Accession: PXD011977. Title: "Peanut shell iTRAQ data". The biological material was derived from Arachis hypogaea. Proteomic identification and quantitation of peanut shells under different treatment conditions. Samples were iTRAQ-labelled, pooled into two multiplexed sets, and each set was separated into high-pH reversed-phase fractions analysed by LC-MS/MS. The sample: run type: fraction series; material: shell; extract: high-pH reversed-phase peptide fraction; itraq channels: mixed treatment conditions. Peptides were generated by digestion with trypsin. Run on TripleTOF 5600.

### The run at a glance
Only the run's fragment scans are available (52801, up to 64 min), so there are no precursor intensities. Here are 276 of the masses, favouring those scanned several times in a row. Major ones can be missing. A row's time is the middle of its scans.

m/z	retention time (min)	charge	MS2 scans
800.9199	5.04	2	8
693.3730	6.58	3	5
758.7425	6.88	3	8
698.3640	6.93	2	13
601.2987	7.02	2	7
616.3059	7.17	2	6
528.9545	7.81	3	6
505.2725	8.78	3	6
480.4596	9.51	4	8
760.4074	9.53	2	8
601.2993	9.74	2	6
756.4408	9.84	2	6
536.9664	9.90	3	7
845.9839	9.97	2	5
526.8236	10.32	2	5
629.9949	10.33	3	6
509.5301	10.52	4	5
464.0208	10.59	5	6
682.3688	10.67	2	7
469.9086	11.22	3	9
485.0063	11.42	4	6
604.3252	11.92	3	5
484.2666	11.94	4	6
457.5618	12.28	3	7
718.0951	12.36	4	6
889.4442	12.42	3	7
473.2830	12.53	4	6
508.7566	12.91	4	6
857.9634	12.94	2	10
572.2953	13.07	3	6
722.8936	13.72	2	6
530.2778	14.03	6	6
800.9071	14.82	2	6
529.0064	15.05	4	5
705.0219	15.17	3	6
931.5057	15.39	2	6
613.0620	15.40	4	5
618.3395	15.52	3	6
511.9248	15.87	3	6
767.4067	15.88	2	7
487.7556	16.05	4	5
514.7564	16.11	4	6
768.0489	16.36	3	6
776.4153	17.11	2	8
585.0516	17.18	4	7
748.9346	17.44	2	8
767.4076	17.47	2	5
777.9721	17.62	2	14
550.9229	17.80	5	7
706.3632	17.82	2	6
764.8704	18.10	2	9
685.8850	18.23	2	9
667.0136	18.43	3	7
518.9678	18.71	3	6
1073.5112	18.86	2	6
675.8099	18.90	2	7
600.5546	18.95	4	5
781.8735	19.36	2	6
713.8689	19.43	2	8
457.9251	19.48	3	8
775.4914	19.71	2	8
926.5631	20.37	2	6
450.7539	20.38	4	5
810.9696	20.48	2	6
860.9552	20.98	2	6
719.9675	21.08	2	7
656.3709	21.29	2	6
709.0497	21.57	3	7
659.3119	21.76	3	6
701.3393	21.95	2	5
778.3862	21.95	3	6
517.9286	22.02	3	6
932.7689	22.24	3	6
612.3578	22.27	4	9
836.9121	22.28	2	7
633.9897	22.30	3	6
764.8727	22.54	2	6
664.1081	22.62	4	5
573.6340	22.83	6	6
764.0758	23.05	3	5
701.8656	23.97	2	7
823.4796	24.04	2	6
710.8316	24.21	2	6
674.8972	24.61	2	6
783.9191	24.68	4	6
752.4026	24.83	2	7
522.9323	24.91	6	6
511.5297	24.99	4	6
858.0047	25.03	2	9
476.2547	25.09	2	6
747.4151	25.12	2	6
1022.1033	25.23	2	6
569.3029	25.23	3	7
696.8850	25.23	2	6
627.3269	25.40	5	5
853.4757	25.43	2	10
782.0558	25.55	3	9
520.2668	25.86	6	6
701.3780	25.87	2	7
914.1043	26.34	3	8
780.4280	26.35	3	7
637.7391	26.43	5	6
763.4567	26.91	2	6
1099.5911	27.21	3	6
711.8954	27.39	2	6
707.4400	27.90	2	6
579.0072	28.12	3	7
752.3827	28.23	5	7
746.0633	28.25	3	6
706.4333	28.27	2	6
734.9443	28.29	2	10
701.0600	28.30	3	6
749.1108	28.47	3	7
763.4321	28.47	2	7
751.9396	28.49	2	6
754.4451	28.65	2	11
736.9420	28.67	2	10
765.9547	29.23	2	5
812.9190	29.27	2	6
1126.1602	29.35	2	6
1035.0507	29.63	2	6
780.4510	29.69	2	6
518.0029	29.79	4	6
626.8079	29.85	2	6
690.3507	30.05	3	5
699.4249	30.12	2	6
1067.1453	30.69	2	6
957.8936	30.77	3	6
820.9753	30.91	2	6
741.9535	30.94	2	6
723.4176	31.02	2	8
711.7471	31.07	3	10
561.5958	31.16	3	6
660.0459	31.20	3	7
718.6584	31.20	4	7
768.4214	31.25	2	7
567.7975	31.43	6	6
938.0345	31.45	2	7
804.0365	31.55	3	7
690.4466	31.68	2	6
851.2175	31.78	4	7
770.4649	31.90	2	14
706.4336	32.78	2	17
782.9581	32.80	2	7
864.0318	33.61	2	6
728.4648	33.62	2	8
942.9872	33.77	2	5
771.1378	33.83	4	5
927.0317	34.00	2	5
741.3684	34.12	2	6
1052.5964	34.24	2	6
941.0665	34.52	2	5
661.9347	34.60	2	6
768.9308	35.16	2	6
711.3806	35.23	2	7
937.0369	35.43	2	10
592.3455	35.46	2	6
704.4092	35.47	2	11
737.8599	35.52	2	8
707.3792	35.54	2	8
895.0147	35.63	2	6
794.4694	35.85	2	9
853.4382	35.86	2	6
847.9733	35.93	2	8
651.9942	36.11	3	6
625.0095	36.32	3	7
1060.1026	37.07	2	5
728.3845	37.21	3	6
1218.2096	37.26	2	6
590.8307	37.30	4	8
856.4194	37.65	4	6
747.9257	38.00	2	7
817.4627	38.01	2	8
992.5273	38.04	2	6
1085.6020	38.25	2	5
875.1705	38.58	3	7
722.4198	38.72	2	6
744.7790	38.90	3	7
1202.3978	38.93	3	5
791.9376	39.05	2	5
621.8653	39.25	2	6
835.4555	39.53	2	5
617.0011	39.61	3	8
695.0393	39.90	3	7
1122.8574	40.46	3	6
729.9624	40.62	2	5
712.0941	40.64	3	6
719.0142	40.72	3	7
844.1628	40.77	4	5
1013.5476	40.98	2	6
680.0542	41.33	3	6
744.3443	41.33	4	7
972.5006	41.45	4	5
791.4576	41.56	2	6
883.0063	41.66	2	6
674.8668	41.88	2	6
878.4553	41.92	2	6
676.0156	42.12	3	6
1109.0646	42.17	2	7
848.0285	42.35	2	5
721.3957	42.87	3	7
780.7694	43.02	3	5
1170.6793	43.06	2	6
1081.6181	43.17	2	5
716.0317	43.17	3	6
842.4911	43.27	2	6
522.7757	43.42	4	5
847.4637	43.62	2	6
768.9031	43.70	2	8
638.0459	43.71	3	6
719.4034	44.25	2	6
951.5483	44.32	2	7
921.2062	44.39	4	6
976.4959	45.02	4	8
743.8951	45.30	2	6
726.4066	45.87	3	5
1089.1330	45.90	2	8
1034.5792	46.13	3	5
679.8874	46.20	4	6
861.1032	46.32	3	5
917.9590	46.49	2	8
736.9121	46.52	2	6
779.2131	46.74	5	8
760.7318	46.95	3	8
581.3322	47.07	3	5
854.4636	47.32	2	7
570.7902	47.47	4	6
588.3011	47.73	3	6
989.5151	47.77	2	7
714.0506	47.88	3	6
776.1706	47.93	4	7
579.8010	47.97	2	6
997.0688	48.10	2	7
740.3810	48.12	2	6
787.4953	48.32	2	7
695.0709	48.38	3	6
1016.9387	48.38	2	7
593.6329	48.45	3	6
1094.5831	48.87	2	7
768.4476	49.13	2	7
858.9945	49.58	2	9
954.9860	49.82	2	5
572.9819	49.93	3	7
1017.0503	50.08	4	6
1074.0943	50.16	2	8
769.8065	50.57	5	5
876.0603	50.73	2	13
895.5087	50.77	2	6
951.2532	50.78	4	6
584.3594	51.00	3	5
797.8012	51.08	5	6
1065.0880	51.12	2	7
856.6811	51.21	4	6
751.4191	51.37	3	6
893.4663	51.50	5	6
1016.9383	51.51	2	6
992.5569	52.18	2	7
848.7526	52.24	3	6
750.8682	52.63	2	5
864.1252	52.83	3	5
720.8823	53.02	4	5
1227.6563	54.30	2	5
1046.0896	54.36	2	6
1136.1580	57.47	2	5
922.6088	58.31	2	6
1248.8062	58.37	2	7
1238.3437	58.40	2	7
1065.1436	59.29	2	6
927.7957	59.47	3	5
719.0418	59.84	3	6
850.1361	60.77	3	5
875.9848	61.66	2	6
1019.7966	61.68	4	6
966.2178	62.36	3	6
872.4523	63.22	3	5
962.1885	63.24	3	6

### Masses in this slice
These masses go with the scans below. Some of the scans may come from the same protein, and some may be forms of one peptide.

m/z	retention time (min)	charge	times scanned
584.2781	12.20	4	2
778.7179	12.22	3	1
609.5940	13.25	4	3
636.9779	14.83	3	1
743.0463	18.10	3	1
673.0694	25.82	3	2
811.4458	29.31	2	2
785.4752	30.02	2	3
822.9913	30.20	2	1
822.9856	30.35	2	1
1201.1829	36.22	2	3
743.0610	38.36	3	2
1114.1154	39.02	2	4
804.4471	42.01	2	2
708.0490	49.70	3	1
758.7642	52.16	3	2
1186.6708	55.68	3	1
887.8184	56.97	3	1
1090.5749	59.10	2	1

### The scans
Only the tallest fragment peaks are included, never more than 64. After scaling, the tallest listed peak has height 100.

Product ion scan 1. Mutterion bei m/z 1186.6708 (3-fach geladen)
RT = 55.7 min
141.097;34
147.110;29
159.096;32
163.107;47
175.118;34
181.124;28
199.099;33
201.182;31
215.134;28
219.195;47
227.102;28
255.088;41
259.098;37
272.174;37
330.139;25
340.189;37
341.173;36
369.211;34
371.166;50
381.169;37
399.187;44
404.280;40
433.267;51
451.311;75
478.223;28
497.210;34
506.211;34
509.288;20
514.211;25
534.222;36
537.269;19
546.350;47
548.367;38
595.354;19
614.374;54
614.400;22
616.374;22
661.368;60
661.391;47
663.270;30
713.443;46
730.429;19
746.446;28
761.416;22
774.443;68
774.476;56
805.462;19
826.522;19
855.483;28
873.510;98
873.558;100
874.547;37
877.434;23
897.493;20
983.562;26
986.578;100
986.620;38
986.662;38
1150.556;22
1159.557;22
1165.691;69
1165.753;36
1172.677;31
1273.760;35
Peak assignments: 451.311 is y1; 614.374 is y2; 713.443 is y3; 826.522 is y4; 1165.691 is y7; 433.267 is b1; 546.350 is b2; 661.391 is b3; 774.476 is b4; 873.510 is b5; 986.620 is b6; 1172.677 is b7; 1273.760 is b8; 369.211 is int TGIP
Best hit: [+304.2054]-QIDLVLWTEGTGIPSDAYEPELIVYK[+304.2054] (0.90)

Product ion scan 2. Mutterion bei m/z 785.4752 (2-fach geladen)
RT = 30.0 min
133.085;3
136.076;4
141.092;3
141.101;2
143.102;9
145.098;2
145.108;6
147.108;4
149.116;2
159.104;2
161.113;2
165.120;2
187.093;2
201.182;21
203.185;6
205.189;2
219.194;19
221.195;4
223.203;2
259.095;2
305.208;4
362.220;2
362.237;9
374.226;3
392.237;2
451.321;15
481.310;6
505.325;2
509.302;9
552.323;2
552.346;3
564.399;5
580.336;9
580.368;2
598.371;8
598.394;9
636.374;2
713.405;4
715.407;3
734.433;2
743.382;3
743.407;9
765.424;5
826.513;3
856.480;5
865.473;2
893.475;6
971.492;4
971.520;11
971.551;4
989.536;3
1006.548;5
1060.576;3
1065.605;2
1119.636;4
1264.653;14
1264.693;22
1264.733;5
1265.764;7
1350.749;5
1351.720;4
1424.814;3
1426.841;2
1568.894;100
Peak assignments: 451.321 is y1; 564.399 is y2; 392.237 is b1; 505.325 is b2; 636.374 is b3; 765.424 is b4; 893.475 is b5; 1006.548 is b6; 1119.636 is b7; 989.536 is b6-NH3; 865.473 is a5
Best hit: [+304.2054]-SLMEQILK[+304.2054] (0.90)

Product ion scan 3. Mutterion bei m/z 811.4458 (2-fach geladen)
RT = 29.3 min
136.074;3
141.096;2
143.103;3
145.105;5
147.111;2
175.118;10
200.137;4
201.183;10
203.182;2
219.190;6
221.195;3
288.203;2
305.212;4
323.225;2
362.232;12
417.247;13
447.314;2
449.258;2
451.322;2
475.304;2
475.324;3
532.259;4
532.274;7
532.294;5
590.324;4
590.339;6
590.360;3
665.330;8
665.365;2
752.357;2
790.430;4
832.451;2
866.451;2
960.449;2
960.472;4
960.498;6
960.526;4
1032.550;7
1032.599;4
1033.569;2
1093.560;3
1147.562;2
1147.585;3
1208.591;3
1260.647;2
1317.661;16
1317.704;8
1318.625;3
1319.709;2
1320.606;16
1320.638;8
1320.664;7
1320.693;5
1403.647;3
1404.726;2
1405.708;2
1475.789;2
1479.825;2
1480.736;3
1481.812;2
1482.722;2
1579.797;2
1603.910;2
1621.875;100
Peak assignments: 175.118 is y1; 790.430 is y7; 1032.550 is y9; 1147.585 is y10; 1260.647 is y11; 362.232 is b1; 475.324 is b2; 590.339 is b3; 1319.709 is b10; 447.314 is a2; 1621.875 is prec; 305.212 is whole tag
Best hit: [+304.2054]-GIDLESMGIVQR (0.90)

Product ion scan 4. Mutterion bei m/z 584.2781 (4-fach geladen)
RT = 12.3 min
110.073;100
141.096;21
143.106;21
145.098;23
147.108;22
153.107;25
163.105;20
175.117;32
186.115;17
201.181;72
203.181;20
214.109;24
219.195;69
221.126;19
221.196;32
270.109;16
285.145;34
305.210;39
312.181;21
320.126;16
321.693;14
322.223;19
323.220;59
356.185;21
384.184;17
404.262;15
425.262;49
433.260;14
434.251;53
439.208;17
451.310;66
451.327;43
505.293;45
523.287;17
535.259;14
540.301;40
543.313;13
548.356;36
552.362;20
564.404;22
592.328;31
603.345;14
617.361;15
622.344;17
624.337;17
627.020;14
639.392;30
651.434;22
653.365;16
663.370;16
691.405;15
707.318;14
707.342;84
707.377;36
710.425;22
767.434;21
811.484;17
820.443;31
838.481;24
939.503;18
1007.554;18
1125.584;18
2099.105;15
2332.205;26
Peak assignments: 175.117 is y1; 312.181 is y2; 425.262 is y3; 653.365 is y5; 939.503 is y8; 1125.584 is y10; 434.251 is b1; 505.293 is b2; 592.328 is b3; 707.342 is b4; 820.443 is b5; 110.073 is immonium H; 305.210 is whole tag
Best hit: [+304.2054]-EASDLQSSSGETANIDIHR (0.99)

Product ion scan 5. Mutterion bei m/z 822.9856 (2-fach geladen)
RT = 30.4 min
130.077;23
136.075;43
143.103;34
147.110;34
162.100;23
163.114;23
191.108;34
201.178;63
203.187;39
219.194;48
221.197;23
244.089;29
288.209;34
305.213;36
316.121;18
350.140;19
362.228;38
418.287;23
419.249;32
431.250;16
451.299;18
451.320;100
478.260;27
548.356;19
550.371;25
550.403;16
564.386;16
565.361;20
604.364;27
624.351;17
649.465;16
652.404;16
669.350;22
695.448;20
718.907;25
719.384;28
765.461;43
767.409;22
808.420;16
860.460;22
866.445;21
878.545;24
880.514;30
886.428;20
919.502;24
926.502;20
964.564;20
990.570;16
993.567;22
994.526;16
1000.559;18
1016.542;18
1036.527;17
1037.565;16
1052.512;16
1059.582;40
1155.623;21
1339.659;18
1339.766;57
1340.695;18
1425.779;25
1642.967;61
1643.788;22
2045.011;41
Peak assignments: 451.320 is y1; 565.361 is y2; 652.404 is y3; 878.545 is y5; 362.228 is b1; 604.364 is b3; 767.409 is b4; 880.514 is b5; 136.075 is immonium Y; 305.213 is whole tag
Best hit: [+304.2054]-GLEYLISNK[+304.2054] (0.80)

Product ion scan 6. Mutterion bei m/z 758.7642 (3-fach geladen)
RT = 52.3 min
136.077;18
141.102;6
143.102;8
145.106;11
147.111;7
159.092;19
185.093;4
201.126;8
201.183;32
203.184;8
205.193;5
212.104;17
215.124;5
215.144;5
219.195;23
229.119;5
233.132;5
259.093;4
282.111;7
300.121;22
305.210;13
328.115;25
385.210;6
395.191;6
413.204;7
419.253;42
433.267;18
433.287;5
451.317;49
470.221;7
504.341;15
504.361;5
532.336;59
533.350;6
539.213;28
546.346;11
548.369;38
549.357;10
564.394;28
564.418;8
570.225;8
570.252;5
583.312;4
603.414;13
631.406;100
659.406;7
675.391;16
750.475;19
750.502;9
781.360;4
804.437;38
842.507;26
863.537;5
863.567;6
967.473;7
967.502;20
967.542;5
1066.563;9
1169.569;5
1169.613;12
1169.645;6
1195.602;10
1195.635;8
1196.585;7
Peak assignments: 451.317 is y1; 564.394 is y2; 750.475 is y3; 863.567 is y4; 419.253 is b1; 532.336 is b2; 631.406 is b3; 842.507 is b5; 1169.613 is b8; 504.341 is a2; 603.414 is a3; 212.104 is int PN; 229.119 is int DL; 328.115 is int PDD; 159.092 is immonium W; 305.210 is whole tag
Best hit: [+304.2054]-NLVPNPDDLELWLK[+304.2054] (0.99)
Apparently also in the isolation window: [+304.2054]-QLEEYVEIPSDIGITFNVQPK[+304.2054] (4+, m/z 757.66): 548.369 is y2; 675.391 is b3; 804.437 is b4; 967.502 is b5; 1066.563 is b6

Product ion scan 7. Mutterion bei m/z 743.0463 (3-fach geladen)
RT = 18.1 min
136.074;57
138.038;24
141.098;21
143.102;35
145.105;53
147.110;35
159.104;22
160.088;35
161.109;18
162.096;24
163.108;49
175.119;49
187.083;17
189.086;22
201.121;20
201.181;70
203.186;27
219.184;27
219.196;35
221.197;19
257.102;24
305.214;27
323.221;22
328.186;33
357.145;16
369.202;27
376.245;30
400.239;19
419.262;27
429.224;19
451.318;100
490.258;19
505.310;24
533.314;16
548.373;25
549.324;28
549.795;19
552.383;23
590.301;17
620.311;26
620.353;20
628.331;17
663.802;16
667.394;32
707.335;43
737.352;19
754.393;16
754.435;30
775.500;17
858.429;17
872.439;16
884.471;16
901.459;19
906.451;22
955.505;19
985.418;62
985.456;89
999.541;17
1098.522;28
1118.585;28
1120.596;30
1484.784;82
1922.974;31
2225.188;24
Peak assignments: 451.318 is y1; 667.394 is y3; 754.435 is y4; 376.245 is b1; 620.311 is b3; 985.456 is b6; 1098.522 is b7; 369.202 is y4-NH3++; 884.471 is y5-NH3; 737.352 is prec-NH3+++; 136.074 is immonium Y; 305.214 is whole tag
Best hit: [+304.2054]-AEDSYDINNFSDTK[+304.2054] (0.99)

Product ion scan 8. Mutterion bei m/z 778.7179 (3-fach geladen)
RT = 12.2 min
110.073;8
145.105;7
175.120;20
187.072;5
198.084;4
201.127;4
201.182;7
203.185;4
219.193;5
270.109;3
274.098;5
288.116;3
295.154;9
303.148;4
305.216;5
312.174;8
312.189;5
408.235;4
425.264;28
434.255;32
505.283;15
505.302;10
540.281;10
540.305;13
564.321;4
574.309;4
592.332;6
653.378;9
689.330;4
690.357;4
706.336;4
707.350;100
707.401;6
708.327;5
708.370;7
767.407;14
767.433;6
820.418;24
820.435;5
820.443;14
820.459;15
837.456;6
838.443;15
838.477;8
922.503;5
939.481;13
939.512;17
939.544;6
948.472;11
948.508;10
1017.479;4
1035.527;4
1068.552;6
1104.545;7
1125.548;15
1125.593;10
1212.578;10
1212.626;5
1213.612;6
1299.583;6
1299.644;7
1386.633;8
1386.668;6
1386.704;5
The same neutral mass as scan 4, at another charge and at about the same time. The peaks in common include that scan's b3, b4, b5, y1, y2, y3, y5 and y8.
Peak assignments: 175.120 is y1; 312.174 is y2; 425.264 is y3; 540.281 is y4; 653.378 is y5; 767.407 is y6; 838.443 is y7; 939.512 is y8; 1068.552 is y9; 1125.548 is y10; 1212.578 is y11; 1299.644 is y12; 1386.668 is y13; 434.255 is b1; 505.283 is b2; 592.332 is b3; 707.350 is b4; 820.435 is b5; 948.508 is b6; 1035.527 is b7; 295.154 is y2-NH3; 408.235 is y3-NH3; 820.443 is y7-H2O; 574.309 is b3-H2O; 689.330 is b4-H2O; 1104.545 is b8-H2O; 564.321 is a3; 187.072 is int GE; 110.073 is immonium H
Best hit: [+304.2054]-EASDLQSSSGETANIDIHR (0.99)

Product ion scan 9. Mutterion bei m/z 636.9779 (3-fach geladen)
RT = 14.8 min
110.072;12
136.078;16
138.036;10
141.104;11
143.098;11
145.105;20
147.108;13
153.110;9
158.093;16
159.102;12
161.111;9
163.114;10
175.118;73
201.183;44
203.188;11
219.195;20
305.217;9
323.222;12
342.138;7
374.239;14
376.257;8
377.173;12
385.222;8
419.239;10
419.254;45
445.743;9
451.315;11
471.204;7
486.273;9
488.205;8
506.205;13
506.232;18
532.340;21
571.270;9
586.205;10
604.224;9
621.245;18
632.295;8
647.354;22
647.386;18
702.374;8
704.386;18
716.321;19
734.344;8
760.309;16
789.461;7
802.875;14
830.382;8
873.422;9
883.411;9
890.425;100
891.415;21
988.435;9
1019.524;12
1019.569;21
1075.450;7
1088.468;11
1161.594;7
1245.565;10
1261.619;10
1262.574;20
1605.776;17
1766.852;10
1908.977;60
Peak assignments: 175.118 is y1; 377.173 is y3; 621.245 is y5; 890.425 is y7; 1262.574 is y11; 419.254 is b1; 532.340 is b2; 647.354 is b3; 704.386 is b4; 1019.524 is b7; 702.374 is b10++; 158.093 is y1-NH3; 488.205 is y4-H2O; 604.224 is y5-NH3; 760.309 is y6-NH3; 988.435 is y8-NH3; 1075.450 is y9-NH3; 1245.565 is y11-NH3
Best hit: [+304.2054]-NLDGISDIRDESDR (0.99)

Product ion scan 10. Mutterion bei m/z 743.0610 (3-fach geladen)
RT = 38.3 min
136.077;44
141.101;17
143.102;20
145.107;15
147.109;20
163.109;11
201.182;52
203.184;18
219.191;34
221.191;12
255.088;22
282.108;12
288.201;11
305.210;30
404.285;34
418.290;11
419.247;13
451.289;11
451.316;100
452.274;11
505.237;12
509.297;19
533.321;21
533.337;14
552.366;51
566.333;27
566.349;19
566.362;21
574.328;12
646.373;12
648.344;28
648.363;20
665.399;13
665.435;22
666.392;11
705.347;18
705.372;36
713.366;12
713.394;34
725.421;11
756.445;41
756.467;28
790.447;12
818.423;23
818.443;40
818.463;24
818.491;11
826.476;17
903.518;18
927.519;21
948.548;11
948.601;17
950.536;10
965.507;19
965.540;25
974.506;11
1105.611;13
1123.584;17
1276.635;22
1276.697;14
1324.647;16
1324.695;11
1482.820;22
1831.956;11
Peak assignments: 451.316 is y1; 552.366 is y2; 756.445 is y4; 903.518 is y5; 452.274 is y5++; 509.297 is y7++; 404.285 is b1; 533.321 is b2; 648.344 is b3; 705.372 is b4; 818.463 is b5; 965.540 is b6; 1123.584 is b8; 1324.647 is b11; 305.210 is whole tag
Best hit: [+304.2054]-VEDGIFGTSGGFGFTK[+304.2054] (0.99)

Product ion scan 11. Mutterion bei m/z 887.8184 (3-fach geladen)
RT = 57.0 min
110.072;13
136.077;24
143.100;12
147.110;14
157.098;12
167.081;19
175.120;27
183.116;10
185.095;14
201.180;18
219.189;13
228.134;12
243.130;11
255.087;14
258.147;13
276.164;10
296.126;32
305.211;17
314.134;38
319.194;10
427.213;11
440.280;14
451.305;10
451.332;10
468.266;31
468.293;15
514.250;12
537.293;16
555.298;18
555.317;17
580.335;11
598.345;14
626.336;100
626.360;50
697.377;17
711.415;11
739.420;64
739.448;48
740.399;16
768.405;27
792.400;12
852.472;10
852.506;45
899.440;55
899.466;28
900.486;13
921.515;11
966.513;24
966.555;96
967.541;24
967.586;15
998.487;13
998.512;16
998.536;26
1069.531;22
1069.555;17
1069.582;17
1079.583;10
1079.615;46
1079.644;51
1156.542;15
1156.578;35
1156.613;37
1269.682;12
Peak assignments: 175.120 is y1; 276.164 is y2; 697.377 is y6; 768.405 is y7; 899.440 is y8; 998.512 is y9; 1069.555 is y10; 1156.578 is y11; 1269.682 is y12; 468.266 is b1; 555.317 is b2; 626.336 is b3; 739.420 is b4; 852.506 is b5; 966.555 is b6; 1079.644 is b7; 537.293 is b2-H2O; 440.280 is a1; 598.345 is a3; 228.134 is int LN; 243.130 is int EL; 314.134 is int PSE; 427.213 is int IPSE; 514.250 is int PSELS; 110.072 is immonium H; 136.077 is immonium Y; 305.211 is whole tag
Best hit: [+304.2054]-YSAILNIPSELSAVMAANHVTR (0.99)

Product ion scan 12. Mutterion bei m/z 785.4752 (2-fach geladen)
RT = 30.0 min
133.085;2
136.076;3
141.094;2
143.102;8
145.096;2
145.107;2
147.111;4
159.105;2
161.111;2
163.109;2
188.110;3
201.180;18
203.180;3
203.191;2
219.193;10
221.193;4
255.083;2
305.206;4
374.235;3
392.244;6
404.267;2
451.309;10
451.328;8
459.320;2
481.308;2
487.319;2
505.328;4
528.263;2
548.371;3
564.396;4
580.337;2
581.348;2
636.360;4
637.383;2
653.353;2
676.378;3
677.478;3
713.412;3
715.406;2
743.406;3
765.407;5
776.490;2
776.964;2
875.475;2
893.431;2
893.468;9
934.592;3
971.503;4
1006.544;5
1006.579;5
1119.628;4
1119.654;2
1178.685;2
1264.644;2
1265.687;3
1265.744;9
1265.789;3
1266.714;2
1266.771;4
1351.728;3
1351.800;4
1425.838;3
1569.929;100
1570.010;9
The same precursor as scan 2 and at about the same time. The peaks in common include scan 2's b1, b2, b3, b4, b5, b6, b7 and y2.
Peak assignments: 451.309 is y1; 564.396 is y2; 677.478 is y3; 934.592 is y5; 1178.685 is y7; 392.244 is b1; 505.328 is b2; 636.360 is b3; 765.407 is b4; 893.468 is b5; 1006.544 is b6; 1119.628 is b7; 581.348 is y7-NH3++; 487.319 is b2-H2O; 875.475 is b5-H2O; 776.964 is prec-NH3++; 1569.929 is prec
Best hit: [+304.2054]-SLMEQILK[+304.2054] (0.99)

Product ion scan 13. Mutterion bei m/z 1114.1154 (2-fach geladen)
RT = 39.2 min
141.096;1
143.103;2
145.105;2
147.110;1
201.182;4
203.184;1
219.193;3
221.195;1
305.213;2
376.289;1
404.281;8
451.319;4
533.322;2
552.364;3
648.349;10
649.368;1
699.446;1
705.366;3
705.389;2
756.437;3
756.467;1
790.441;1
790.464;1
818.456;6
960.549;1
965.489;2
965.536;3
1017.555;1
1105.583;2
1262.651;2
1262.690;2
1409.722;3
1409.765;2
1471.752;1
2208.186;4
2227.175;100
The same neutral mass as scan 10, at another charge. The peaks in common include that scan's b1, b2, b3, b4, b5, b6, y1 and y2.
Peak assignments: 451.319 is y1; 552.364 is y2; 699.446 is y3; 756.467 is y4; 960.549 is y6; 1017.555 is y7; 1262.651 is y10; 1409.722 is y11; 404.281 is b1; 533.322 is b2; 648.349 is b3; 705.366 is b4; 818.456 is b5; 965.536 is b6; 1471.752 is b12; 376.289 is a1; 790.464 is a5; 1105.583 is prec-NH3++; 2227.175 is prec; 305.213 is whole tag
Best hit: [+304.2054]-VEDGIFGTSGGFGFTK[+304.2054] (0.99)

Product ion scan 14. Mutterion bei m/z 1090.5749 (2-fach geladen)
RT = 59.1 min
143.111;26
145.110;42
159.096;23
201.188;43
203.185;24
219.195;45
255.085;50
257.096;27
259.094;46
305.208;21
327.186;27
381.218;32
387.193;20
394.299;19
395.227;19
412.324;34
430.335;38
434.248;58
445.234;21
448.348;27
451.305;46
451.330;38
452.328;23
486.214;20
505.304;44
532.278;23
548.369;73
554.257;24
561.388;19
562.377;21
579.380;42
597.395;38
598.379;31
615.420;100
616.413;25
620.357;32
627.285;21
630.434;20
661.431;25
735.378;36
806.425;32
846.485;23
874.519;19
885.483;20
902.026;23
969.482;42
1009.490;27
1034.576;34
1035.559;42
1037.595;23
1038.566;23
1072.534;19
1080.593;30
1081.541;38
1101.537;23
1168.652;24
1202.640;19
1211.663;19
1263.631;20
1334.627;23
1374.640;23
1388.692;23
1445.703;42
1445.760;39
Peak assignments: 846.485 is y8; 1080.593 is y10; 1445.703 is y13; 434.248 is b1; 735.378 is b4; 806.425 is b5; 969.482 is b6; 1334.627 is b9; 532.278 is y10-NH3++; 1081.541 is prec-H2O++
Best hit: [+304.2054]-EATEAYMAYAMSVLLGR (0.90)

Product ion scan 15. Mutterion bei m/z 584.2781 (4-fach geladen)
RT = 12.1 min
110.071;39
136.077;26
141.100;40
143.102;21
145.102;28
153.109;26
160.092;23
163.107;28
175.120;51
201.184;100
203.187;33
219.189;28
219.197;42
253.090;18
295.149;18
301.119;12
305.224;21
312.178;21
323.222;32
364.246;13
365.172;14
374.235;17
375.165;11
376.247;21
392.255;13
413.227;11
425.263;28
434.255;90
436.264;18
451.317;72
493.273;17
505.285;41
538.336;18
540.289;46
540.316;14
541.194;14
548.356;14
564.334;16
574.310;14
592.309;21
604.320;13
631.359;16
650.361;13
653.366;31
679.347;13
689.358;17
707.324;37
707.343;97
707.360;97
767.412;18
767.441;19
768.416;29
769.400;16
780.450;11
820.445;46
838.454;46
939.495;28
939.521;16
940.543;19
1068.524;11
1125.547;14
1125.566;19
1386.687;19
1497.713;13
Same precursor as scan 4 and at about the same time. The peaks in common include that scan's b4, b5, y1, y2, y3, y5, y8 and y10.
Peak assignments: 175.120 is y1; 312.178 is y2; 425.263 is y3; 540.289 is y4; 653.366 is y5; 767.412 is y6; 838.454 is y7; 939.495 is y8; 1068.524 is y9; 1125.566 is y10; 1386.687 is y13; 434.255 is b1; 505.285 is b2; 707.343 is b4; 820.445 is b5; 295.149 is y2-NH3; 1497.713 is y14-NH3; 574.310 is b3-H2O; 564.334 is a3; 110.071 is immonium H
Best hit: [+304.2054]-EASDLQSSSGETANIDIHR (0.99)

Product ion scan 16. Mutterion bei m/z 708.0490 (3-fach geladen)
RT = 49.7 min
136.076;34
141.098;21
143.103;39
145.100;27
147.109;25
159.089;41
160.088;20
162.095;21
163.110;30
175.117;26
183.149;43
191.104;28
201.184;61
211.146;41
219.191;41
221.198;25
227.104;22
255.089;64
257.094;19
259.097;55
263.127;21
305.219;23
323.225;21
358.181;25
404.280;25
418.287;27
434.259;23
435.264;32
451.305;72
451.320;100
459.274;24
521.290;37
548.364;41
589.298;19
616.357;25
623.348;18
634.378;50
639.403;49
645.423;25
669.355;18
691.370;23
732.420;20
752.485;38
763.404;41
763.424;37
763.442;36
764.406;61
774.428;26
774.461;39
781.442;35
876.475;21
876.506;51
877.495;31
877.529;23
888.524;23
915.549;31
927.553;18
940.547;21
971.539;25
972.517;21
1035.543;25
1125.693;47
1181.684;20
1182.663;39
Peak assignments: 175.117 is y1; 435.264 is y3; 548.364 is y4; 774.461 is y6; 1035.543 is y8; 623.348 is y10++; 434.259 is b1; 521.290 is b2; 634.378 is b3; 763.404 is b4; 876.506 is b5; 971.539 is y8-CH4SO; 1181.684 is y10-CH4SO; 616.357 is b3-H2O; 764.406 is b4 isotope
Best hit: [+304.2054]-ESIELPLM[+15.9949]NPELFLR isolated at M+1 (0.95)

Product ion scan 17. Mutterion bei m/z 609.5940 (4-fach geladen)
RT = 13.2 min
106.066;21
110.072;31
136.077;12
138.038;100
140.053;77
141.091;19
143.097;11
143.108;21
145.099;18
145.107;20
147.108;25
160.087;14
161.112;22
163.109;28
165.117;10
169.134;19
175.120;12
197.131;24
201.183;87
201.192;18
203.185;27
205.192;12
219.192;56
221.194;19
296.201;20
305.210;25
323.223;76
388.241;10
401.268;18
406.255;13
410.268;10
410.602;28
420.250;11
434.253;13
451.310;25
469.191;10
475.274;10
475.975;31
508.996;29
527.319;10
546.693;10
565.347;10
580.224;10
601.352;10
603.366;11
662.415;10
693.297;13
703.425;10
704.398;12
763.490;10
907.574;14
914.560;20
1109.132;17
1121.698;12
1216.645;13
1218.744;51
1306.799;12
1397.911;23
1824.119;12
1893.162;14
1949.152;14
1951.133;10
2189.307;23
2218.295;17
Peak assignments: none made
Best hit: no peptide assigned

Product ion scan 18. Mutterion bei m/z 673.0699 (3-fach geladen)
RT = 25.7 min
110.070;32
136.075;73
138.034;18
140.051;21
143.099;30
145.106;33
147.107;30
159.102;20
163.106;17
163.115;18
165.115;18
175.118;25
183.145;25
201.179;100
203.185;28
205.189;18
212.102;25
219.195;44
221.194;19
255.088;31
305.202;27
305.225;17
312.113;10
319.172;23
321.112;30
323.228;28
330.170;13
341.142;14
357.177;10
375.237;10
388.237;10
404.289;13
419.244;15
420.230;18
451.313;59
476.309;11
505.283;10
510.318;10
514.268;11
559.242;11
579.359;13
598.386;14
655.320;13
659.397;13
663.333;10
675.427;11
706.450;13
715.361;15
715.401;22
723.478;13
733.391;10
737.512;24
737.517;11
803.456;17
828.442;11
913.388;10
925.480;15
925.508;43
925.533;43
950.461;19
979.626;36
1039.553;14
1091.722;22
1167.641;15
Peak assignments: 175.118 is y1; 375.237 is y3; 715.361 is y6; 828.442 is y7; 925.508 is y8; 1167.641 is y10; 737.512 is b1; 979.626 is b3
Best hit: [+304.2054]-K[+304.2054]IEIPLPNELSR (0.90)

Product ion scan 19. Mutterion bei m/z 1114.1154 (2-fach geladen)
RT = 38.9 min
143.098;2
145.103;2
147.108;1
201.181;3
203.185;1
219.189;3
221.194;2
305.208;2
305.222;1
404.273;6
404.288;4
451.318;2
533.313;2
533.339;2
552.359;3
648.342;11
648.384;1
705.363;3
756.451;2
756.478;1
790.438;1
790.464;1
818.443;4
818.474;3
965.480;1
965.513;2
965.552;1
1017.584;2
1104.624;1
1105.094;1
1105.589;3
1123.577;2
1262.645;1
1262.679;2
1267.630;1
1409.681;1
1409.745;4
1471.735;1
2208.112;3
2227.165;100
Same precursor as scan 13 and at about the same time. The peaks in common include scan 13's b5, b6, b12, y1, y2, y4, y10 and y11.
Peak assignments: 451.318 is y1; 552.359 is y2; 756.451 is y4; 1017.584 is y7; 1262.679 is y10; 1409.745 is y11; 790.438 is y13++; 404.288 is b1; 533.313 is b2; 648.342 is b3; 705.363 is b4; 818.443 is b5; 965.513 is b6; 1123.577 is b8; 1267.630 is b10; 1471.735 is b12; 1105.094 is prec-H2O++; 1105.589 is prec-NH3++; 2227.165 is prec; 305.208 is whole tag
Best hit: [+304.2054]-VEDGIFGTSGGFGFTK[+304.2054] (0.99)

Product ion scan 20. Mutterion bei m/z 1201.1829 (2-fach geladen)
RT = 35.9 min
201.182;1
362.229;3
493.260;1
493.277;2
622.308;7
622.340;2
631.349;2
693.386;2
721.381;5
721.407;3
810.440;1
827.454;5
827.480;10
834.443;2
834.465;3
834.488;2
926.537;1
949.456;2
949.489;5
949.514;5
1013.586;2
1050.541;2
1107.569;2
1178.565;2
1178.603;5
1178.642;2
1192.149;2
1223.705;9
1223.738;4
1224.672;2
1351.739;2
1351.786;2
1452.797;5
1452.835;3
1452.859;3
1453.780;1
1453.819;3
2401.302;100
Peak assignments: none made
Best hit: no peptide assigned

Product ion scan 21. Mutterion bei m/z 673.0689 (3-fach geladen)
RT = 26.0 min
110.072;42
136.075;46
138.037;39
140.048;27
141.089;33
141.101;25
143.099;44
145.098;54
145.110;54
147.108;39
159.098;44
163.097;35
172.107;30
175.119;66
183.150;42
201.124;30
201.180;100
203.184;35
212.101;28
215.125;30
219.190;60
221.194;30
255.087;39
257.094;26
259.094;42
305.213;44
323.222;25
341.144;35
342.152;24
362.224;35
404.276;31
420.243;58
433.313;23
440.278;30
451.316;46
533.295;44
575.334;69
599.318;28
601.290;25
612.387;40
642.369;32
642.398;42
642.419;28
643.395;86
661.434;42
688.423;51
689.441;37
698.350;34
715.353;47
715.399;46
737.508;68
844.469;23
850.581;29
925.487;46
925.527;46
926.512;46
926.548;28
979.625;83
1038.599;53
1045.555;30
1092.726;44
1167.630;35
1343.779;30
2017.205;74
Same precursor as scan 18 and at about the same time. Recurring here: scan 18's b1, b3, y1, y8 and y10.
Peak assignments: 175.119 is y1; 925.527 is y8; 1038.599 is y9; 1167.630 is y10; 737.508 is b1; 850.581 is b2; 979.625 is b3; 1092.726 is b4; 601.290 is y5-NH3; 698.350 is y6-NH3; 305.213 is whole tag
Best hit: [+304.2054]-K[+304.2054]IEIPLPNELSR (0.90)

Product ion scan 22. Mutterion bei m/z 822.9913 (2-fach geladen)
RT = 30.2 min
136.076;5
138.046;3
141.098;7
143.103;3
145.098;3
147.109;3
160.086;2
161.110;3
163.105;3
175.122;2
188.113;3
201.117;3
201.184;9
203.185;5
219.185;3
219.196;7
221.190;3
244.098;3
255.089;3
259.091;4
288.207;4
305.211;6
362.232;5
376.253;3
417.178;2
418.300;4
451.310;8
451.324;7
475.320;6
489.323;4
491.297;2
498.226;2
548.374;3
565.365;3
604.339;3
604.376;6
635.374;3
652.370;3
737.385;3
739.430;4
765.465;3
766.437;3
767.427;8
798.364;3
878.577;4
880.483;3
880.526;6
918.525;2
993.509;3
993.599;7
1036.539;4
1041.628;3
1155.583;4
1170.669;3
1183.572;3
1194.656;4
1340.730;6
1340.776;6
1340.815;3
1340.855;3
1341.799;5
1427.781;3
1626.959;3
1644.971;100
Peak assignments: 451.324 is y1; 565.365 is y2; 765.465 is y4; 878.577 is y5; 1041.628 is y6; 1170.669 is y7; 362.232 is b1; 475.320 is b2; 767.427 is b4; 993.599 is b6; 1194.656 is b8; 635.374 is y3-NH3; 739.430 is a4; 136.076 is immonium Y; 305.211 is whole tag
Best hit: [+304.2054]-GLEYLISNK[+304.2054] (0.95)

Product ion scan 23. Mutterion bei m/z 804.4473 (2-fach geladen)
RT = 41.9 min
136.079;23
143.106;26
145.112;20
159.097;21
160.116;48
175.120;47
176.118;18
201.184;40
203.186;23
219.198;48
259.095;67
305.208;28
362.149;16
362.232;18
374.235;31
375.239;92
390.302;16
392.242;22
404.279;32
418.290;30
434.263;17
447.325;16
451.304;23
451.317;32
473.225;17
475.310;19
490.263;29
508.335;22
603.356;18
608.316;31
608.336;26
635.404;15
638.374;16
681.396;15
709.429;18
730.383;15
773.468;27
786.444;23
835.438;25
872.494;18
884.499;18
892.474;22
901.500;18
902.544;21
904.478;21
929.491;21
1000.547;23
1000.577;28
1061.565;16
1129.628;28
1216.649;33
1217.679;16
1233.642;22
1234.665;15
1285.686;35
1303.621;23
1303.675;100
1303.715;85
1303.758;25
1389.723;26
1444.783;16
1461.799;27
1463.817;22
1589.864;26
Peak assignments: 175.120 is y1; 375.239 is y3; 490.263 is y4; 603.356 is y5; 901.500 is y8; 1000.577 is y9; 1129.628 is y10; 1216.649 is y11; 392.242 is b1; 608.316 is b3; 835.438 is b5; 892.474 is b6; 1233.642 is b9; 884.499 is y8-NH3; 1303.675 is b10-NH3
Best hit: [+304.2054]-SSEVQGLLDSLR (0.99)

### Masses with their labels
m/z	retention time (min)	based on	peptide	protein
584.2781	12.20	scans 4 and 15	[+304.2054]-EASDLQSSSGETANIDIHR	SEC7 domain-containing protein (A0A444ZAW5)
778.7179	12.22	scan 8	[+304.2054]-EASDLQSSSGETANIDIHR	SEC7 domain-containing protein (A0A444ZAW5)
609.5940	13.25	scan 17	unknown	-
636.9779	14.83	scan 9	[+304.2054]-NLDGISDIRDESDR	DNA gyrase subunit A, chloroplastic/mitochondrial (A0A445B1K5)
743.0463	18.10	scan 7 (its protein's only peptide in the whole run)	[+304.2054]-AEDSYDINNFSDTK[+304.2054]	SHSP domain-containing protein (A0A445CSS6) (rests on one peptide)
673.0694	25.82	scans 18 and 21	[+304.2054]-K[+304.2054]IEIPLPNELSR	MHD domain-containing protein (A0A444YGE5)
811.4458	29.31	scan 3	[+304.2054]-GIDLESMGIVQR	SEC7 domain-containing protein (A0A444ZAW5)
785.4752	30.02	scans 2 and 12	[+304.2054]-SLMEQILK[+304.2054]	DNA gyrase subunit A, chloroplastic/mitochondrial (A0A445B1K5)
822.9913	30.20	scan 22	[+304.2054]-GLEYLISNK[+304.2054]	SEC7 domain-containing protein (A0A444ZAW5)
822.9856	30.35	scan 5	[+304.2054]-GLEYLISNK[+304.2054] (uncertain)	SEC7 domain-containing protein (A0A444ZAW5), if the peptide is right
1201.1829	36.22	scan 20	unknown	-
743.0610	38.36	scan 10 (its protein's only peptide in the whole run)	[+304.2054]-VEDGIFGTSGGFGFTK[+304.2054]	Photosystem II 22 kDa protein, chloroplastic (A0A444WQ52) (rests on one peptide)
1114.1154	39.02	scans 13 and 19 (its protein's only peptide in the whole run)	[+304.2054]-VEDGIFGTSGGFGFTK[+304.2054]	Photosystem II 22 kDa protein, chloroplastic (A0A444WQ52) (rests on one peptide)
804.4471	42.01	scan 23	[+304.2054]-SSEVQGLLDSLR	Signal recognition particle subunit SRP72 (A0A445DLY7)
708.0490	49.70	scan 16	[+304.2054]-ESIELPLM[+15.9949]NPELFLR isolated at M+1	MHD domain-containing protein (A0A444YGE5)
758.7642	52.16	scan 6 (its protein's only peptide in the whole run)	[+304.2054]-NLVPNPDDLELWLK[+304.2054]	Isomerase-like protein (Q45W70) (rests on one peptide)
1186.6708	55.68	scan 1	[+304.2054]-QIDLVLWTEGTGIPSDAYEPELIVYK[+304.2054]	Leucine aminopeptidase (A0A444XUU8)
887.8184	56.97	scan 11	[+304.2054]-YSAILNIPSELSAVMAANHVTR	Leucine aminopeptidase (A0A444XUU8)
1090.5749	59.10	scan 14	[+304.2054]-EATEAYMAYAMSVLLGR	DNA gyrase subunit A, chloroplastic/mitochondrial (A0A445B1K5)

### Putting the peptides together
- Scans 1 and 11: 2 peptides of Leucine aminopeptidase (Ahy_B09g099503, A0A444XUU8). These scans cover residues 148-169 and 445-470 of its 609 residues.
- Scans 2, 9, 12 and 14: 3 peptides of DNA gyrase subunit A, chloroplastic/mitochondrial (Ahy_A10g047099, A0A445B1K5). These scans cover residues 109-125, 380-393 and 541-548 of its 945 residues.
- Scans 3, 4, 8, 15 and 22: 3 peptides of SEC7 domain-containing protein (Ahy_B04g068880, A0A444ZAW5). These scans cover residues 324-335, 594-602 and 1676-1694 of its 1757 residues. Scan 5 may belong here too.
- Scans 16, 18 and 21: 2 peptides of MHD domain-containing protein (Ahy_B06g079866, A0A444YGE5). These scans cover residues 112-126 and 188-199 of its 700 residues.